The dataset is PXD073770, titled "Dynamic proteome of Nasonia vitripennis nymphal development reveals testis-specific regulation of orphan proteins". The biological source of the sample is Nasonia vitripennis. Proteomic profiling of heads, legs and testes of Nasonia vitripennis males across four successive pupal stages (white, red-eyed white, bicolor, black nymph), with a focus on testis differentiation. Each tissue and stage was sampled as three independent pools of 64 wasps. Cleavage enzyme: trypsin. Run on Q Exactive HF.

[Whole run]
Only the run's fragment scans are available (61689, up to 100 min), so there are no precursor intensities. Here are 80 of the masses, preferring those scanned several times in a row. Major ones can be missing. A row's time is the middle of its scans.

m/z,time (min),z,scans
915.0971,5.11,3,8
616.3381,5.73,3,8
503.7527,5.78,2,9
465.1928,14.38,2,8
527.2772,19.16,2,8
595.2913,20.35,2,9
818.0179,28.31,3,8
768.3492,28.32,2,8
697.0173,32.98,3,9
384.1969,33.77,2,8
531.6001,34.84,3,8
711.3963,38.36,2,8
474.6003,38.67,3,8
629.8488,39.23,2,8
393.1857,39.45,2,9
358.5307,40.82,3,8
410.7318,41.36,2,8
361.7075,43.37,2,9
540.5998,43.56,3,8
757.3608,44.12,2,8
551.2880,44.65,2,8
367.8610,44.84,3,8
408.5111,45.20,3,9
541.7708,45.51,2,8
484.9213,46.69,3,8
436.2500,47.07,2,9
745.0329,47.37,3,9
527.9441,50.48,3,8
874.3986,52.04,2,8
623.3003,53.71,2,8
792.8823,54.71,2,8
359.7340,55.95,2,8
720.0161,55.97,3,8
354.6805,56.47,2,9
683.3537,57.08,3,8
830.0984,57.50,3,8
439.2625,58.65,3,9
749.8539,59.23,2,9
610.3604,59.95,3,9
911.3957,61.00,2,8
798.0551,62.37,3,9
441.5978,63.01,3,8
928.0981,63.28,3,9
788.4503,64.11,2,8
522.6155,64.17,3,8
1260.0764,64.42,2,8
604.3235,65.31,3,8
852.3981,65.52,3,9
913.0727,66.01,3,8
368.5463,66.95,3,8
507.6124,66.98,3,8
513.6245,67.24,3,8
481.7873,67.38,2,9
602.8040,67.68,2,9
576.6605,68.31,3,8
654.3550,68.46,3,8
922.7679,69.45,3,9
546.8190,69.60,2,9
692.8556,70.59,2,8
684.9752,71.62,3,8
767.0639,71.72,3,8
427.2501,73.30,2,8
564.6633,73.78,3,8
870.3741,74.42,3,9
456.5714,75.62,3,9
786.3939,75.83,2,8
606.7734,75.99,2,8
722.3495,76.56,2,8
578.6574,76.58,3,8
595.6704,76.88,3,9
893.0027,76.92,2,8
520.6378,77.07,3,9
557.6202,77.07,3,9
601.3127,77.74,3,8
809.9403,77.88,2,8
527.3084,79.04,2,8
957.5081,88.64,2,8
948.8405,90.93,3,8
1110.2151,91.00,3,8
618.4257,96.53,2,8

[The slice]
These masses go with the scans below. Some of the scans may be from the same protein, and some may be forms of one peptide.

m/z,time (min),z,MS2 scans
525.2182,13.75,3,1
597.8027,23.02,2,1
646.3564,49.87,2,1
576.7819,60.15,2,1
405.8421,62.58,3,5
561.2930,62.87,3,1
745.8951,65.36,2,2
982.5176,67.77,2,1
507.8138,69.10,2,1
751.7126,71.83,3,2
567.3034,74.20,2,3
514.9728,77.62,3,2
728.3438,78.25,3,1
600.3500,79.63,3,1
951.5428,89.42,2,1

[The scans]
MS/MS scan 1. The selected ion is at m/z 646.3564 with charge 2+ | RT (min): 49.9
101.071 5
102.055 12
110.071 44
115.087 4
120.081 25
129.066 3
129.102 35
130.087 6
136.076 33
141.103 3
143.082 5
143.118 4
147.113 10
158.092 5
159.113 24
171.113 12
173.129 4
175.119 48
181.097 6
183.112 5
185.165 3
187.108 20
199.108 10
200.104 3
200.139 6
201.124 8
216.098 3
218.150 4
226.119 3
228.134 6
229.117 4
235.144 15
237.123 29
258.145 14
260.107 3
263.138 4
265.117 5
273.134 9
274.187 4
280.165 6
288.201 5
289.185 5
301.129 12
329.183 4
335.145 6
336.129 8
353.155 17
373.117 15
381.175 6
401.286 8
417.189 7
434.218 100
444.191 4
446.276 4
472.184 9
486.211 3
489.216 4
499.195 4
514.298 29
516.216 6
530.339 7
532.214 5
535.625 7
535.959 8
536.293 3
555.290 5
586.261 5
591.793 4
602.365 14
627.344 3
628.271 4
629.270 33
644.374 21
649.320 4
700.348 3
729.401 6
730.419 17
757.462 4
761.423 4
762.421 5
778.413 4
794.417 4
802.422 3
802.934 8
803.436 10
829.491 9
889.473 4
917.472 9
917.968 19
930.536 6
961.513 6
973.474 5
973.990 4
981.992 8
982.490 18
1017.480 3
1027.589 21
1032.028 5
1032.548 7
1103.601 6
Likeliest peptide: TYPTVQGVSIAR (0.99)
Source protein: tRNA-dihydrouridine(47) synthase [NAD(P)(+)] (A0A7M7Q619)
Assignments:
* 175.119 = y1
* 446.276 = y4
* 602.365 = y6
* 730.419 = y7
* 829.491 = y8
* 930.536 = y9
* 1027.589 = y10
* 514.298 = y10++
* 265.117 = b2
* 158.092 = y1-NH3
* 237.123 = a2
* 329.183 = internal-TVQ
* 101.071 = Imm-Q
* 136.076 = Imm-Y

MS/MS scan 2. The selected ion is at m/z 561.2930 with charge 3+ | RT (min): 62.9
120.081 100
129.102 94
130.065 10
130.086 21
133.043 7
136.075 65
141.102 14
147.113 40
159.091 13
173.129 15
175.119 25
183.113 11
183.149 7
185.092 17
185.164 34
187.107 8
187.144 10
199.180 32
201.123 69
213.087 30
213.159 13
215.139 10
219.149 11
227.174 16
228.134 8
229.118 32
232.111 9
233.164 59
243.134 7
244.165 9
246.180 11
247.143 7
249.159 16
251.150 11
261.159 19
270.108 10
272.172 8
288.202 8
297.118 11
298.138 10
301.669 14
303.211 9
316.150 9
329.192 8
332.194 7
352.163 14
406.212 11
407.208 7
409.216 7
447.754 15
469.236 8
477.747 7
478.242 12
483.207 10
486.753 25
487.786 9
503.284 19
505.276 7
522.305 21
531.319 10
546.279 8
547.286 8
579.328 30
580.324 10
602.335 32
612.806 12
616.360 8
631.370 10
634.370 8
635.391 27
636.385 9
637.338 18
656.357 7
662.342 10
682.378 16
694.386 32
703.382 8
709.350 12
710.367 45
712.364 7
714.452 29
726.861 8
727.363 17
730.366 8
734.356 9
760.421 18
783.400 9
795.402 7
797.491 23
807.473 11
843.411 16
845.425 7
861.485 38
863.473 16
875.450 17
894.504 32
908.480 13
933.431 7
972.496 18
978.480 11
Likeliest peptide: KVFFGMPDGSIKEQV (0.99)
Source protein: Ribose-5-phosphate isomerase (A0A7M7G8M5)
Assignments:
* 503.284 = y4
* 616.360 = y5
* 760.421 = y7
* 875.450 = y8
* 972.496 = y9
* 486.753 = y9++
* 522.305 = b4
* 579.328 = b5
* 710.367 = b6
* 228.134 = y2-H2O
* 229.118 = y2-NH3
* 477.747 = y9-H2O++
* 478.242 = y9-NH3++
* 505.276 = b4-NH3
* 682.378 = a6
* 270.108 = internal-PDG
* 352.163 = internal-FFG
* 483.207 = internal-FFGM
* 120.081 = Imm-F
Likely also present: TGHLLLIDDTPVC(cam)VK/3 at m/z 560.97, with y1 147.113, y2 246.180, y3 406.212, b4 409.216, y5 602.335, b6 635.391, y6 703.382, y8 933.431

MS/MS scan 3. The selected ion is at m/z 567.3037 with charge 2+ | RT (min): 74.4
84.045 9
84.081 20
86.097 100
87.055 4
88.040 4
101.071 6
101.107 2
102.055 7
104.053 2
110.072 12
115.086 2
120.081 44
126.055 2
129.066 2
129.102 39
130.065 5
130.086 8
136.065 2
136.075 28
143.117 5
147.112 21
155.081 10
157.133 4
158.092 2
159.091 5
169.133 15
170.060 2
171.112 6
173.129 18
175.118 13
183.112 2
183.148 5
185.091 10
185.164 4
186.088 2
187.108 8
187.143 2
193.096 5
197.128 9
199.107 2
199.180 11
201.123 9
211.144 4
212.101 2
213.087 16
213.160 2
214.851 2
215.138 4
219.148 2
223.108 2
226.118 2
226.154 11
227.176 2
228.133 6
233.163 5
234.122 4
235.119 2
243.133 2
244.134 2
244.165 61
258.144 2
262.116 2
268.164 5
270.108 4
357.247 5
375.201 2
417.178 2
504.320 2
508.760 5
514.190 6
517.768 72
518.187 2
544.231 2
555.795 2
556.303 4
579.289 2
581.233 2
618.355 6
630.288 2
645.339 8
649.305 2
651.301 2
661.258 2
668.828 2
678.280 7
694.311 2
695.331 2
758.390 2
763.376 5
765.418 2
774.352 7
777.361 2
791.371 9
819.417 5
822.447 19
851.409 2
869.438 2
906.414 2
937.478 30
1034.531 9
Likeliest peptide: VPDGFNFLPK (0.99)
Source protein: tRNA-dihydrouridine(47) synthase [NAD(P)(+)] (A0A7M7Q619)
Assignments:
* 147.112 = y1
* 244.165 = y2
* 357.247 = y3
* 504.320 = y4
* 618.355 = y5
* 765.418 = y6
* 822.447 = y7
* 937.478 = y8
* 1034.531 = y9
* 517.768 = y9++
* 197.128 = b2
* 630.288 = b6
* 777.361 = b7
* 129.102 = y1-H2O
* 130.086 = y1-NH3
* 226.154 = y2-H2O
* 508.760 = y9-H2O++
* 169.133 = a2
* 183.148 = internal-LP-CO
* 185.091 = internal-PD-CO
* 211.144 = internal-LP
* 213.087 = internal-PD
* 234.122 = internal-FN-CO
* 262.116 = internal-FN
* 270.108 = internal-PDG
* 375.201 = internal-NFL
* 417.178 = internal-PDGF
* 84.081 = Imm-K-NH3
* 86.097 = Imm-L/I
* 87.055 = Imm-N
* 88.040 = Imm-D
* 101.107 = Imm-K
* 120.081 = Imm-F

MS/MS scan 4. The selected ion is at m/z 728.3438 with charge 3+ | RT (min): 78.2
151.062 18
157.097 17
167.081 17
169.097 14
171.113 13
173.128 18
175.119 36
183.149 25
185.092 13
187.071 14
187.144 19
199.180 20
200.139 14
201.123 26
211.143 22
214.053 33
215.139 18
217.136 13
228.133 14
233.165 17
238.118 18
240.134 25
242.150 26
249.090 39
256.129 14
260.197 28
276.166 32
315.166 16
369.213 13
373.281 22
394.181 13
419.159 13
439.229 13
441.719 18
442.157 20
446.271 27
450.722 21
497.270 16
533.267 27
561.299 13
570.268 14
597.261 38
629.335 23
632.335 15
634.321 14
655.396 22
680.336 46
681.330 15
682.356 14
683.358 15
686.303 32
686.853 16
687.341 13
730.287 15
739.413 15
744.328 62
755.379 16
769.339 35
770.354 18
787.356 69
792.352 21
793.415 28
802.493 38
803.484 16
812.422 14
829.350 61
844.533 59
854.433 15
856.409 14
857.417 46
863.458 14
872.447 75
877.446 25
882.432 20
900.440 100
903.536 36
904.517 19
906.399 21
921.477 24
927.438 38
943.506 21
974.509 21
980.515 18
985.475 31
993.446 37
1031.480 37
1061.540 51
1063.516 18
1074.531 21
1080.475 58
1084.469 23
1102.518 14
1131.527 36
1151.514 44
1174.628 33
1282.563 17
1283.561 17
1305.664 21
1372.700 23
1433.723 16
Likeliest peptide: GRDDLETLMASSNC(cam)ADWIK at M+1 (0.90)
Source protein: tRNA-dihydrouridine(47) synthase [NAD(P)(+)] (A0A7M7Q619)
Assignments:
* 260.197 = y2
* 446.271 = y3
* 561.299 = y4
* 632.335 = y5
* 906.399 = y7
* 993.446 = y8
* 1080.475 = y9
* 1151.514 = y10
* 1282.563 = y11
* 686.303 = b6
* 787.356 = b7
* 394.181 = b7++
* 900.440 = b8
* 450.722 = b8++
* 1031.480 = b9
* 1102.518 = b10
* 769.339 = b7-H2O
* 882.432 = b8-H2O
* 441.719 = b8-H2O++
* 872.447 = a8
* 1283.561 = y11 13C

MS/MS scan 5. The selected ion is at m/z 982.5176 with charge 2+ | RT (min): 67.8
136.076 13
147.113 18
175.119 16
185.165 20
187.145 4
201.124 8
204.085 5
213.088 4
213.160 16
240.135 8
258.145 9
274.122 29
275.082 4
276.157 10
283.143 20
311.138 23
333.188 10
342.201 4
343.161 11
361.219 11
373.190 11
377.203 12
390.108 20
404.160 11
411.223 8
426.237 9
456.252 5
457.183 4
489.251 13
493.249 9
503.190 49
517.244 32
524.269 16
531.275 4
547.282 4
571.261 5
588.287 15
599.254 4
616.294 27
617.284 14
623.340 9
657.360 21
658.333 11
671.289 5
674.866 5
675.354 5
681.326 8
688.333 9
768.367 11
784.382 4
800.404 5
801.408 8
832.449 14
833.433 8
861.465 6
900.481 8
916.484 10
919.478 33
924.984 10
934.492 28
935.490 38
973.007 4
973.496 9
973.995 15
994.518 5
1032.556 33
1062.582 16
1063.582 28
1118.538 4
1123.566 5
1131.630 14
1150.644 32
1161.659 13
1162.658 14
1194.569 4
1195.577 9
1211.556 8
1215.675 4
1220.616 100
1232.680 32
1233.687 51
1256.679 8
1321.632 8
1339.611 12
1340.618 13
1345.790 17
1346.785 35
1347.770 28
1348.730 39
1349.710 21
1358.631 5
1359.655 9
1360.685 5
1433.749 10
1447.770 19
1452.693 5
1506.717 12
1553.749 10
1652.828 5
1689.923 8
Likeliest peptide: SGVC(cam)LVKPEYIIEDSVR (0.90) / LVESTSNTVISGGLDTLEK at M+1 (0.05)
More than one peptide fits the precursor and some of the fragments.
Source protein: tRNA-dihydrouridine(47) synthase [NAD(P)(+)] (A0A7M7Q619)
Assignments, taking the likeliest candidate:
* 175.119 = y1
* 361.219 = y3
* 994.518 = y8
* 1123.566 = y9
* 1220.616 = y10
* 1348.730 = y11
* 674.866 = y11++
* 1447.770 = y12
* 404.160 = b4
* 517.244 = b5
* 489.251 = y8-NH3++
* 973.496 = parent-H2O++
* 973.995 = parent-NH3++
* 373.190 = internal-VC(cam)L
* 136.076 = Imm-Y
Likely also present: IC(cam)NDIIAVKPDVVFTEK/2 at m/z 981.03, with y1 147.113, b2 274.122, y2 276.157, y3 377.203, b4 503.190, y4 524.269, y5 623.340, y8 934.492, y9 1062.582, y10 1161.659

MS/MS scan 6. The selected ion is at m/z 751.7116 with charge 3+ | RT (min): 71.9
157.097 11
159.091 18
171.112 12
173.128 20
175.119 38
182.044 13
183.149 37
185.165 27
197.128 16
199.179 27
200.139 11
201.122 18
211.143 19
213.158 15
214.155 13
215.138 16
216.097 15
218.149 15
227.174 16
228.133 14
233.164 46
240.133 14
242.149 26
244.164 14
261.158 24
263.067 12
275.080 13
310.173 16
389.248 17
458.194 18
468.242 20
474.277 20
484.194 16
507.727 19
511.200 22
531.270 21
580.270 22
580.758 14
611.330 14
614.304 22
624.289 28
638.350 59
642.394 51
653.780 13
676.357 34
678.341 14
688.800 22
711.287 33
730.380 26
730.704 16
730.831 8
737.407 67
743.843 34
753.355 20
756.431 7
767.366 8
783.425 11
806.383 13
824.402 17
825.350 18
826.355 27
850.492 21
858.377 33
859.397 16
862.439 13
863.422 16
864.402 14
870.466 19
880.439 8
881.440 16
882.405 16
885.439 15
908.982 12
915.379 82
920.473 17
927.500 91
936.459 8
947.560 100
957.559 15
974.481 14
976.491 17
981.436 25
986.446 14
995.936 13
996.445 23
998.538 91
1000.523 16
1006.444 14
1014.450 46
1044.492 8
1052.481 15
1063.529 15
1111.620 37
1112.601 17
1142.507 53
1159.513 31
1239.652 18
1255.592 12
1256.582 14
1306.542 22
Likeliest peptide: HESEDLFGVQIAGNNPGVLTR (0.99)
Source protein: tRNA-dihydrouridine(47) synthase [NAD(P)(+)] (A0A7M7Q619)
Assignments:
* 175.119 = y1
* 389.248 = y3
* 642.394 = y6
* 756.431 = y7
* 870.466 = y8
* 927.500 = y9
* 998.538 = y10
* 1111.620 = y11
* 711.287 = b6
* 858.377 = b7
* 915.379 = b8
* 458.194 = b8++
* 1014.450 = b9
* 507.727 = b9++
* 1142.507 = b10
* 1255.592 = b11
* 806.383 = b15++
* 611.330 = y12-H2O++
* 996.445 = b9-H2O
* 242.149 = internal-IAG

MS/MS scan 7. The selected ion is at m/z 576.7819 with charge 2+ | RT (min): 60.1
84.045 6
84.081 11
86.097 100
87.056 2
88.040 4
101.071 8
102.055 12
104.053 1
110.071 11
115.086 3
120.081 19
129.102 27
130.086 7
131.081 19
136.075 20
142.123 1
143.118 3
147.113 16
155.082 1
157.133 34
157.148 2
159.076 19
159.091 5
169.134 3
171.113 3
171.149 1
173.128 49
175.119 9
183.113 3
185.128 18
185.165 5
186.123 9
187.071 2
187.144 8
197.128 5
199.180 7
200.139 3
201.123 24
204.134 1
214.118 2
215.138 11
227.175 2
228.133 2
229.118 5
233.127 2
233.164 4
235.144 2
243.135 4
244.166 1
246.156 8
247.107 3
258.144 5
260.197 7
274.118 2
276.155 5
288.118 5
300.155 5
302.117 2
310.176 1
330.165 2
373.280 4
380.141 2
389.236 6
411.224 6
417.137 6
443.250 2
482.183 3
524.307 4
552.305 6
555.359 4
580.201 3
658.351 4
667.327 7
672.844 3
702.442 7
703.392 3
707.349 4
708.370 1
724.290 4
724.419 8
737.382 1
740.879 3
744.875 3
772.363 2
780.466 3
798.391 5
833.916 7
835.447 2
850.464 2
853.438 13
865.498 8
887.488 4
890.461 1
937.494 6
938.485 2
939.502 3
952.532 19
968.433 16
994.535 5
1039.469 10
Likeliest peptide: LADWDYIEK (0.99)
Source protein: tRNA-dihydrouridine(47) synthase [NAD(P)(+)] (A0A7M7Q619)
Assignments:
* 147.113 = y1
* 276.155 = y2
* 389.236 = y3
* 552.305 = y4
* 667.327 = y5
* 968.433 = y7
* 1039.469 = y8
* 185.128 = b2
* 300.155 = b3
* 129.102 = y1-H2O
* 130.086 = y1-NH3
* 258.144 = y2-H2O
* 157.133 = a2
* 417.137 = internal-DWD
* 580.201 = internal-DWDY
* 84.045 = Imm-E-H2O
* 84.081 = Imm-K-NH3
* 86.097 = Imm-L/I
* 88.040 = Imm-D
* 102.055 = Imm-E
* 136.075 = Imm-Y
* 159.091 = Imm-W
Likely also present: SAEYSELLLK/2 at m/z 576.81, with b2 159.076, y2 260.197, b3 288.118, y3 373.280, y6 702.442, y7 865.498

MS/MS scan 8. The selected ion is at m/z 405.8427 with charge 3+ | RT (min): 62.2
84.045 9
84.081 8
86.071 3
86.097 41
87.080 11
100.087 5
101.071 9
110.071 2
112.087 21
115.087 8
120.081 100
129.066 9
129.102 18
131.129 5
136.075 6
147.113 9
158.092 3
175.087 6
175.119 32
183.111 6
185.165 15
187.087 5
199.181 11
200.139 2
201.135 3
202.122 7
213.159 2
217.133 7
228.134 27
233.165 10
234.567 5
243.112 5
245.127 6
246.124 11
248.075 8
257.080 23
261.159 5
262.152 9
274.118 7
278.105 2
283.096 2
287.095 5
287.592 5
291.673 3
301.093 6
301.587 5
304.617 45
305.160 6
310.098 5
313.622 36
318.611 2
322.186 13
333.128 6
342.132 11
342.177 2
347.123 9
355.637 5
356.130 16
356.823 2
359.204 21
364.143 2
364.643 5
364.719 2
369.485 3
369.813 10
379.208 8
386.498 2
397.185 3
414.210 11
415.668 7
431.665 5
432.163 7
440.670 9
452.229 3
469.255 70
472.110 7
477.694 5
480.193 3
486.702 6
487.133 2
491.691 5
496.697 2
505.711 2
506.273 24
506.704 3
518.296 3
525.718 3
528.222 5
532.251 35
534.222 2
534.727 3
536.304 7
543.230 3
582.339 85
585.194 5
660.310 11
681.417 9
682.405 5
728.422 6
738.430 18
Likeliest peptide: no confident match

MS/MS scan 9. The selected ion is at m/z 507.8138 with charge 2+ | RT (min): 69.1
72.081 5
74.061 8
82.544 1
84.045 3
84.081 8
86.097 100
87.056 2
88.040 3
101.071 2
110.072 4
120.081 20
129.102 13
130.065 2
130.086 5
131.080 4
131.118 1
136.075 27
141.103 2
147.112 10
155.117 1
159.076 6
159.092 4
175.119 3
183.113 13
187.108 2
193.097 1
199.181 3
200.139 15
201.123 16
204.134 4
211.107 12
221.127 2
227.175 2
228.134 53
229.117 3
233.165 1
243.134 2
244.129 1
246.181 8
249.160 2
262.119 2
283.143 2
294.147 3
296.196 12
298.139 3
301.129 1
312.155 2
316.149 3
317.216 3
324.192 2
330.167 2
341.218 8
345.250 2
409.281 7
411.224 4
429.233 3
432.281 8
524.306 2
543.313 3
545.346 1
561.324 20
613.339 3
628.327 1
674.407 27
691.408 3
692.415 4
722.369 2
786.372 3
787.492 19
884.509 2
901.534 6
Likeliest peptide: LNILESVVK (0.99)
Source protein: tRNA-dihydrouridine(47) synthase [NAD(P)(+)] (A0A7M7Q619)
Assignments:
* 147.112 = y1
* 246.181 = y2
* 345.250 = y3
* 432.281 = y4
* 561.324 = y5
* 674.407 = y6
* 787.492 = y7
* 901.534 = y8
* 228.134 = b2
* 341.218 = b3
* 129.102 = y1-H2O
* 130.086 = y1-NH3
* 543.313 = y5-H2O
* 884.509 = y8-NH3
* 211.107 = b2-NH3
* 324.192 = b3-NH3
* 200.139 = a2
* 187.108 = internal-SV
* 199.181 = internal-IL-CO
* 227.175 = internal-IL
* 243.134 = internal-LE
* 298.139 = internal-ESV-H2O
* 312.155 = internal-LES-H2O
* 316.149 = internal-ESV
* 330.167 = internal-LES
* 429.233 = internal-LESV
* 72.081 = Imm-V
* 84.045 = Imm-E-H2O
* 84.081 = Imm-K-NH3
* 86.097 = Imm-L/I
* 87.056 = Imm-N

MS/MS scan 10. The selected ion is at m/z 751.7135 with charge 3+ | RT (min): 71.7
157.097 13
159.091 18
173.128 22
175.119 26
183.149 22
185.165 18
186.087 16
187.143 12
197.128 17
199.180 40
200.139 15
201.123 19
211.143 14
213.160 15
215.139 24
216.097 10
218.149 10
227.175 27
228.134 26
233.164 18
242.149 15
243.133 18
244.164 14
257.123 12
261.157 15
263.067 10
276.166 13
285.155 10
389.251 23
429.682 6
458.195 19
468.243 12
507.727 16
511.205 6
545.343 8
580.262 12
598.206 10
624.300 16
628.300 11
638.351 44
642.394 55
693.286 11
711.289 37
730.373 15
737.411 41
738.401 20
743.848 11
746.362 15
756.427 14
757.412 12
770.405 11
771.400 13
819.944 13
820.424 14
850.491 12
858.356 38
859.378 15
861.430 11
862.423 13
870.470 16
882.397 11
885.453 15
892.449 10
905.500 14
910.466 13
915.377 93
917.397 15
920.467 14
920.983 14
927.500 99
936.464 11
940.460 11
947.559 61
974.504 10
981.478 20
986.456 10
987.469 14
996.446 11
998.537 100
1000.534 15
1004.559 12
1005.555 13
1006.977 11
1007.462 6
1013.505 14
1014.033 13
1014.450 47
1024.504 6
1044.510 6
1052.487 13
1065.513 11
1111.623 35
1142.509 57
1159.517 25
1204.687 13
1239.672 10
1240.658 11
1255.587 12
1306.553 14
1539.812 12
Same precursor as scan 6 and at about the same time. The peaks in common include that scan's y1, y3, y6, y7, y8, y9, y10 and y11.
Likeliest peptide: HESEDLFGVQIAGNNPGVLTR (0.99)
Source protein: tRNA-dihydrouridine(47) synthase [NAD(P)(+)] (A0A7M7Q619)
Assignments:
* 175.119 = y1
* 276.166 = y2
* 389.251 = y3
* 545.343 = y5
* 642.394 = y6
* 756.427 = y7
* 870.470 = y8
* 927.500 = y9
* 998.537 = y10
* 1111.623 = y11
* 1239.672 = y12
* 598.206 = b5
* 711.289 = b6
* 858.356 = b7
* 429.682 = b7++
* 915.377 = b8
* 458.195 = b8++
* 1014.450 = b9
* 507.727 = b9++
* 1142.509 = b10
* 1255.587 = b11
* 628.300 = b11++
* 910.466 = y9-NH3
* 819.944 = y16-NH3++
* 693.286 = b6-H2O
* 996.446 = b9-H2O
* 986.456 = a9
* 157.097 = internal-GV
* 185.165 = internal-VL-CO
* 187.143 = internal-LT-CO
* 197.128 = internal-LT-H2O
* 200.139 = internal-VQ-CO
* 213.160 = internal-VL
* 215.139 = internal-LT
* 228.134 = internal-VQ
* 233.164 = internal-LF-CO
* 242.149 = internal-QI
* 261.157 = internal-LF
* 285.155 = internal-GVQ

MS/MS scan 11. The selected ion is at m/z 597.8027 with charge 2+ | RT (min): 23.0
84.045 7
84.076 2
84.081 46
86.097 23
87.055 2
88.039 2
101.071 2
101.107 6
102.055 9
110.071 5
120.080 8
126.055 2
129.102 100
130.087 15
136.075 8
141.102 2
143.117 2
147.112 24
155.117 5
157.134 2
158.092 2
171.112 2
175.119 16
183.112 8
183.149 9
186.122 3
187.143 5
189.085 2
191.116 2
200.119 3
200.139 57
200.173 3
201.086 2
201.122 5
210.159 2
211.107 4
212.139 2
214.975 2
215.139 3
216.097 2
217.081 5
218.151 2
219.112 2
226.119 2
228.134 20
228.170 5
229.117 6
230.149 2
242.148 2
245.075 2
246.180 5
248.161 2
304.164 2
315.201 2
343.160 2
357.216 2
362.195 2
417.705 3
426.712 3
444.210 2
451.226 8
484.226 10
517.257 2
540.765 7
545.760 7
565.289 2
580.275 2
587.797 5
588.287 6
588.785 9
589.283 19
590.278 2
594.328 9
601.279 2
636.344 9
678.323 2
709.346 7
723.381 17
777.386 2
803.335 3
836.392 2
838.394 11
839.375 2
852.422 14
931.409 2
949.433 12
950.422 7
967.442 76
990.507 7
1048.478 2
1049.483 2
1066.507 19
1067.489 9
Likeliest peptide: KVEEDFGGSVK (0.99)
Source protein: Ribose-5-phosphate isomerase (A0A7M7G8M5)
Assignments:
* 147.112 = y1
* 246.180 = y2
* 594.328 = y6
* 709.346 = y7
* 838.394 = y8
* 967.442 = y9
* 484.226 = y9++
* 1066.507 = y10
* 228.170 = b2
* 357.216 = b3
* 601.279 = b5
* 949.433 = b9
* 1048.478 = b10
* 129.102 = y1-H2O
* 130.087 = y1-NH3
* 315.201 = y3-H2O
* 950.422 = y9-NH3
* 1049.483 = y10-NH3
* 210.159 = b2-H2O
* 931.409 = b9-H2O
* 101.107 = a1
* 200.173 = a2
* 589.283 = parent-NH3++
* 84.045 = Imm-E-H2O
* 84.081 = Imm-K-NH3
* 88.039 = Imm-D
* 102.055 = Imm-E
* 120.080 = Imm-F
Likely also present: NLDESGKFER/2 at m/z 597.79, with y1 175.119, b2 228.134, y2 304.164, b3 343.160, y3 451.226, y5 636.344, y6 723.381, y7 852.422

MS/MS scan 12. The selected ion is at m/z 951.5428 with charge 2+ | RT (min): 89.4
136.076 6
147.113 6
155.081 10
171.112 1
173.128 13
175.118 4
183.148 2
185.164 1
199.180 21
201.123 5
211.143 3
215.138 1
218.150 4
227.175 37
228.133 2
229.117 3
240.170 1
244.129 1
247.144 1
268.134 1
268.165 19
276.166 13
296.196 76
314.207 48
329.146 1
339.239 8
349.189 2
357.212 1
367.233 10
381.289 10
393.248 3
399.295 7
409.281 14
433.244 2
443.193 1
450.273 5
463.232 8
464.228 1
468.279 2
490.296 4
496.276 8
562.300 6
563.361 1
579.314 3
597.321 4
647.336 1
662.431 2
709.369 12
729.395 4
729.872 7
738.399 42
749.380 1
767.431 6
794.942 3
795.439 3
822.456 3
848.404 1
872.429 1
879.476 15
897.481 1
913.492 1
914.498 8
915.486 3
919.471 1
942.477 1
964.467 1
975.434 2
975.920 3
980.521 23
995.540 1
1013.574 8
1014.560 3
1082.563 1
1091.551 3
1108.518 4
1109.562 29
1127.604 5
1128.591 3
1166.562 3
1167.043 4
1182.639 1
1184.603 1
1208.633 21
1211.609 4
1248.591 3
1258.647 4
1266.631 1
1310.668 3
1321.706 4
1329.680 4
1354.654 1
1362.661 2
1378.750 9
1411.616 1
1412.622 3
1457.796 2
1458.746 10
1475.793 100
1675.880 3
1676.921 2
Likeliest peptide: LLSIPGLVETGLFVNMAK (0.99)
Source protein: Ribose-5-phosphate isomerase (A0A7M7G8M5)
Assignments:
* 147.113 = y1
* 218.150 = y2
* 349.189 = y3
* 463.232 = y4
* 562.300 = y5
* 709.369 = y6
* 822.456 = y7
* 879.476 = y8
* 980.521 = y9
* 1109.562 = y10
* 1208.633 = y11
* 1321.706 = y12
* 1378.750 = y13
* 1475.793 = y14
* 738.399 = y14++
* 794.942 = y15++
* 227.175 = b2
* 314.207 = b3
* 201.123 = y2-NH3
* 1091.551 = y10-H2O
* 729.395 = y14-H2O++
* 296.196 = b3-H2O
* 409.281 = b4-H2O
* 199.180 = a2
* 155.081 = internal-PG
* 171.112 = internal-GL
* 183.148 = internal-IP-CO
* 211.143 = internal-IP
* 229.117 = internal-VE
* 247.144 = internal-FV
* 268.165 = internal-IPG
* 367.233 = internal-PGLV
* 496.276 = internal-PGLVE
* 597.321 = internal-PGLVET
* 795.439 = y15++ 13C

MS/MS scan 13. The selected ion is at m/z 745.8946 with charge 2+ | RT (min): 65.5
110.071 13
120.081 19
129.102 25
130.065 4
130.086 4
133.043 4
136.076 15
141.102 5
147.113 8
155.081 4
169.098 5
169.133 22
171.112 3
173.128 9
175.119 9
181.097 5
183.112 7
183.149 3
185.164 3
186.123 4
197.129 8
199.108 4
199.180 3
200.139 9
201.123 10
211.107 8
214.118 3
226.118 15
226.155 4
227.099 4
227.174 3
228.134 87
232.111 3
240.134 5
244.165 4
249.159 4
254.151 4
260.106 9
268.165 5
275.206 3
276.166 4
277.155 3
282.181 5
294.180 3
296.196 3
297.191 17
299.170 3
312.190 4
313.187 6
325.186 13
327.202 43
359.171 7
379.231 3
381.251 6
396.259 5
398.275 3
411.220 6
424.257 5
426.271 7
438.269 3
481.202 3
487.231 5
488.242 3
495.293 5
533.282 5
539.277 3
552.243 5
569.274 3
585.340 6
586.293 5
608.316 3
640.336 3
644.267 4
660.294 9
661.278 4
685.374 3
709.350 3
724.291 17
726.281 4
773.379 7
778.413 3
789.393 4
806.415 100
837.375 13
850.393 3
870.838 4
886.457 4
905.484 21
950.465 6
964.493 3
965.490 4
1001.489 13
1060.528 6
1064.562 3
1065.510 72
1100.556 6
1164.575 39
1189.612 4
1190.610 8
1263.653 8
Likeliest peptide: LNVVC(cam)VPTSFQAR (0.99)
Source protein: Ribose-5-phosphate isomerase (A0A7M7G8M5)
Assignments:
* 175.119 = y1
* 608.316 = y5
* 806.415 = y7
* 905.484 = y8
* 1065.510 = y9
* 1164.575 = y10
* 1263.653 = y11
* 228.134 = b2
* 327.202 = b3
* 426.271 = b4
* 586.293 = b5
* 685.374 = b6
* 789.393 = y7-NH3
* 211.107 = b2-NH3
* 569.274 = b5-NH3
* 1100.556 = b10-NH3
* 200.139 = a2
* 398.275 = a4
* 169.133 = internal-VP-CO
* 171.112 = internal-PT-CO
* 181.097 = internal-PT-H2O
* 186.123 = internal-NV-CO
* 197.129 = internal-VP
* 199.108 = internal-PT
* 214.118 = internal-NV
* 232.111 = internal-VC(cam)-CO
* 260.106 = internal-VC(cam)
* 313.187 = internal-NVV
* 120.081 = Imm-F
* 133.043 = Imm-C(cam)

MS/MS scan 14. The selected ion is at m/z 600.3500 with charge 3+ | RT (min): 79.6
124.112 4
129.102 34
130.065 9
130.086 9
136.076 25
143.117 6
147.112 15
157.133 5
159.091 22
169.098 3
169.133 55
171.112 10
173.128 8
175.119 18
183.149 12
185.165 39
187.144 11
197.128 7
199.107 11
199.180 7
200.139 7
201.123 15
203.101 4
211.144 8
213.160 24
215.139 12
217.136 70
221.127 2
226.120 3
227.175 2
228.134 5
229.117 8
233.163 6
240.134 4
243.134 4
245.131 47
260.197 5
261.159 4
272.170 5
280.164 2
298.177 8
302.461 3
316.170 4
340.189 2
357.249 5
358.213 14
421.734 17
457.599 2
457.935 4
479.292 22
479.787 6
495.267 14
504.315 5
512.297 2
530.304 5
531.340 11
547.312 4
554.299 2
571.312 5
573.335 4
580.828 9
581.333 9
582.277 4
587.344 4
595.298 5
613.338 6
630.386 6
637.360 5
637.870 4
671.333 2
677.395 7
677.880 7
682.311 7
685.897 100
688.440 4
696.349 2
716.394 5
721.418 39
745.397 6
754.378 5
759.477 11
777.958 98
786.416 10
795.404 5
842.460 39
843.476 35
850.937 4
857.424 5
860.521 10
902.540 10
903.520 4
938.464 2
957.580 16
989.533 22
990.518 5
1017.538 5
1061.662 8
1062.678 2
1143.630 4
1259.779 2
Likeliest peptide: IMLAPLTTVGNLPFRR (0.99)
Source protein: tRNA-dihydrouridine(47) synthase [NAD(P)(+)] (A0A7M7Q619)
Assignments:
* 175.119 = y1
* 479.787 = y8++
* 530.304 = y9++
* 580.828 = y10++
* 685.897 = y12++
* 721.418 = y13++
* 777.958 = y14++
* 843.476 = y15++
* 245.131 = b2
* 358.213 = b3
* 842.460 = y7-NH3
* 421.734 = y7-NH3++
* 1143.630 = y10-NH3
* 217.136 = a2
* 169.098 = internal-AP
* 173.128 = internal-TV-CO
* 183.149 = internal-PL-CO
* 187.144 = internal-LT-CO
* 197.128 = internal-LT-H2O
* 200.139 = internal-NL-CO
* 201.123 = internal-TV
* 203.101 = internal-TT
* 211.144 = internal-PL
* 215.139 = internal-LT
* 228.134 = internal-NL
* 316.170 = internal-MLA
* 581.333 = y10++ 13C

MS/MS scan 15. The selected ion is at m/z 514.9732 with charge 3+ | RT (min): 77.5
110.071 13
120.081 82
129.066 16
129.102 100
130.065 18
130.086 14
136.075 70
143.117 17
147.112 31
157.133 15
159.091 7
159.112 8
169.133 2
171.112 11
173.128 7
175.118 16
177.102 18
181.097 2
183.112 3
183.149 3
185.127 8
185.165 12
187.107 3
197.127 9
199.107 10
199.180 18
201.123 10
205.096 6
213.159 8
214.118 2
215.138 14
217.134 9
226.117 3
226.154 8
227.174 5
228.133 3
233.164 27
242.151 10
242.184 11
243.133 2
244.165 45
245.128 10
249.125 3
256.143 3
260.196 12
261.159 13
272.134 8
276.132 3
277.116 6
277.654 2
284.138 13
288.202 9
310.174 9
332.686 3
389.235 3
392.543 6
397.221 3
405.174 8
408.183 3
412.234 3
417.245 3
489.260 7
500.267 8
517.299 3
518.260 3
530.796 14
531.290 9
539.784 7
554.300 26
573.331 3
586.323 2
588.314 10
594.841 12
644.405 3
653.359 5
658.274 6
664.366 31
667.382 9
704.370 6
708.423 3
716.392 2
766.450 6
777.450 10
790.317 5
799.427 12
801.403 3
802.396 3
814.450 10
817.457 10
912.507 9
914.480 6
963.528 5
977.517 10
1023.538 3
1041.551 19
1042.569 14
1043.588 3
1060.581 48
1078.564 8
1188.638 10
Likeliest peptide: GALIKPWIFQEIK (0.99)
Source protein: tRNA-dihydrouridine(47) synthase [NAD(P)(+)] (A0A7M7Q619)
Assignments:
* 147.112 = y1
* 260.196 = y2
* 389.235 = y3
* 517.299 = y4
* 664.366 = y5
* 332.686 = y5++
* 777.450 = y6
* 963.528 = y7
* 1060.581 = y8
* 530.796 = y8++
* 594.841 = y9++
* 129.066 = b2
* 242.151 = b3
* 129.102 = y1-H2O
* 130.086 = y1-NH3
* 242.184 = y2-H2O
* 500.267 = y4-NH3
* 1042.569 = y8-H2O
* 586.323 = y9-NH3++
* 233.164 = b5-H2O++
* 397.221 = internal-PWI
* 405.174 = internal-FQE
* 412.234 = internal-KPW
* 518.260 = internal-IFQE
* 120.081 = Imm-F
* 159.091 = Imm-W

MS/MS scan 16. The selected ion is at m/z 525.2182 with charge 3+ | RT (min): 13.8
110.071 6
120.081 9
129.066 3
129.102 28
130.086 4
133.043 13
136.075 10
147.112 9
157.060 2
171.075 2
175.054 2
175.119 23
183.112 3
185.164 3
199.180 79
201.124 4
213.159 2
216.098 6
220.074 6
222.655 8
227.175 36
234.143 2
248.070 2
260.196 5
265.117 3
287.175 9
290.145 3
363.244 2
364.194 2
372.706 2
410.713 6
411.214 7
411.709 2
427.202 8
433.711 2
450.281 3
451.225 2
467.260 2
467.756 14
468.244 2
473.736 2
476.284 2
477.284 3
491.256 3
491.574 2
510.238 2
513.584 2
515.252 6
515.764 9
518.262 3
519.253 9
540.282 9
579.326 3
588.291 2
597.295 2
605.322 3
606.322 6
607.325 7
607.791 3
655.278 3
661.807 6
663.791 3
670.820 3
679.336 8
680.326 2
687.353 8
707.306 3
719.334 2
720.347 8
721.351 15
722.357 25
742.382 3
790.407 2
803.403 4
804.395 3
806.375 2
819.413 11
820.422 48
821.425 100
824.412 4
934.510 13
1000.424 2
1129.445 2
Likeliest peptide: C(cam)SNNNC(cam)HFIHDR (0.90)
Source protein: tRNA-dihydrouridine(47) synthase [NAD(P)(+)] (A0A7M7Q619)
Assignments:
* 175.119 = y1
* 290.145 = y2
* 427.202 = y3
* 540.282 = y4
* 687.353 = y5
* 824.412 = y6
* 663.791 = y10++
* 707.306 = y11++
* 248.070 = b2
* 655.278 = y10-NH3++
* 1129.445 = b9-H2O
* 133.043 = a1
* 220.074 = a2
* 110.071 = Imm-H
* 120.081 = Imm-F

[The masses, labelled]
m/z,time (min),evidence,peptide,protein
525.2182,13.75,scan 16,C(cam)SNNNC(cam)HFIHDR,tRNA-dihydrouridine(47) synthase [NAD(P)(+)] (A0A7M7Q619)
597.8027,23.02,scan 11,KVEEDFGGSVK,Ribose-5-phosphate isomerase (A0A7M7G8M5)
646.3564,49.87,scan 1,TYPTVQGVSIAR,tRNA-dihydrouridine(47) synthase [NAD(P)(+)] (A0A7M7Q619)
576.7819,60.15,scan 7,LADWDYIEK,tRNA-dihydrouridine(47) synthase [NAD(P)(+)] (A0A7M7Q619)
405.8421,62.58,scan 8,no label,-
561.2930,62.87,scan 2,KVFFGMPDGSIKEQV,Ribose-5-phosphate isomerase (A0A7M7G8M5)
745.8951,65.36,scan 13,LNVVC(cam)VPTSFQAR,Ribose-5-phosphate isomerase (A0A7M7G8M5)
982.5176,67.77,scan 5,SGVC(cam)LVKPEYIIEDSVR,tRNA-dihydrouridine(47) synthase [NAD(P)(+)] (A0A7M7Q619)
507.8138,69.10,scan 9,LNILESVVK,tRNA-dihydrouridine(47) synthase [NAD(P)(+)] (A0A7M7Q619)
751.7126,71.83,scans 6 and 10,HESEDLFGVQIAGNNPGVLTR,tRNA-dihydrouridine(47) synthase [NAD(P)(+)] (A0A7M7Q619)
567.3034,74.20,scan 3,VPDGFNFLPK,tRNA-dihydrouridine(47) synthase [NAD(P)(+)] (A0A7M7Q619)
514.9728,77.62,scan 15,GALIKPWIFQEIK,tRNA-dihydrouridine(47) synthase [NAD(P)(+)] (A0A7M7Q619)
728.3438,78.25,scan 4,GRDDLETLMASSNC(cam)ADWIK at M+1,tRNA-dihydrouridine(47) synthase [NAD(P)(+)] (A0A7M7Q619)
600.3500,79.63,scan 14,IMLAPLTTVGNLPFRR,tRNA-dihydrouridine(47) synthase [NAD(P)(+)] (A0A7M7Q619)
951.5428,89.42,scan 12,LLSIPGLVETGLFVNMAK,Ribose-5-phosphate isomerase (A0A7M7G8M5)

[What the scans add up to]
- Scans 1, 3, 4, 5, 6, 7, 9, 10, 14, 15 and 16: 10 peptides of tRNA-dihydrouridine(47) synthase [NAD(P)(+)] (A0A7M7Q619). These scans cover residues 23-39, 115-126, 292-307, 341-361, 399-407, 461-469, 497-521, 594-612 and 621-630 of its 637 residues.
- Scans 2, 11, 12 and 13: 4 peptides of Ribose-5-phosphate isomerase (A0A7M7G8M5). These scans cover residues 110-122, 214-224 and 262-294 of its 294 residues.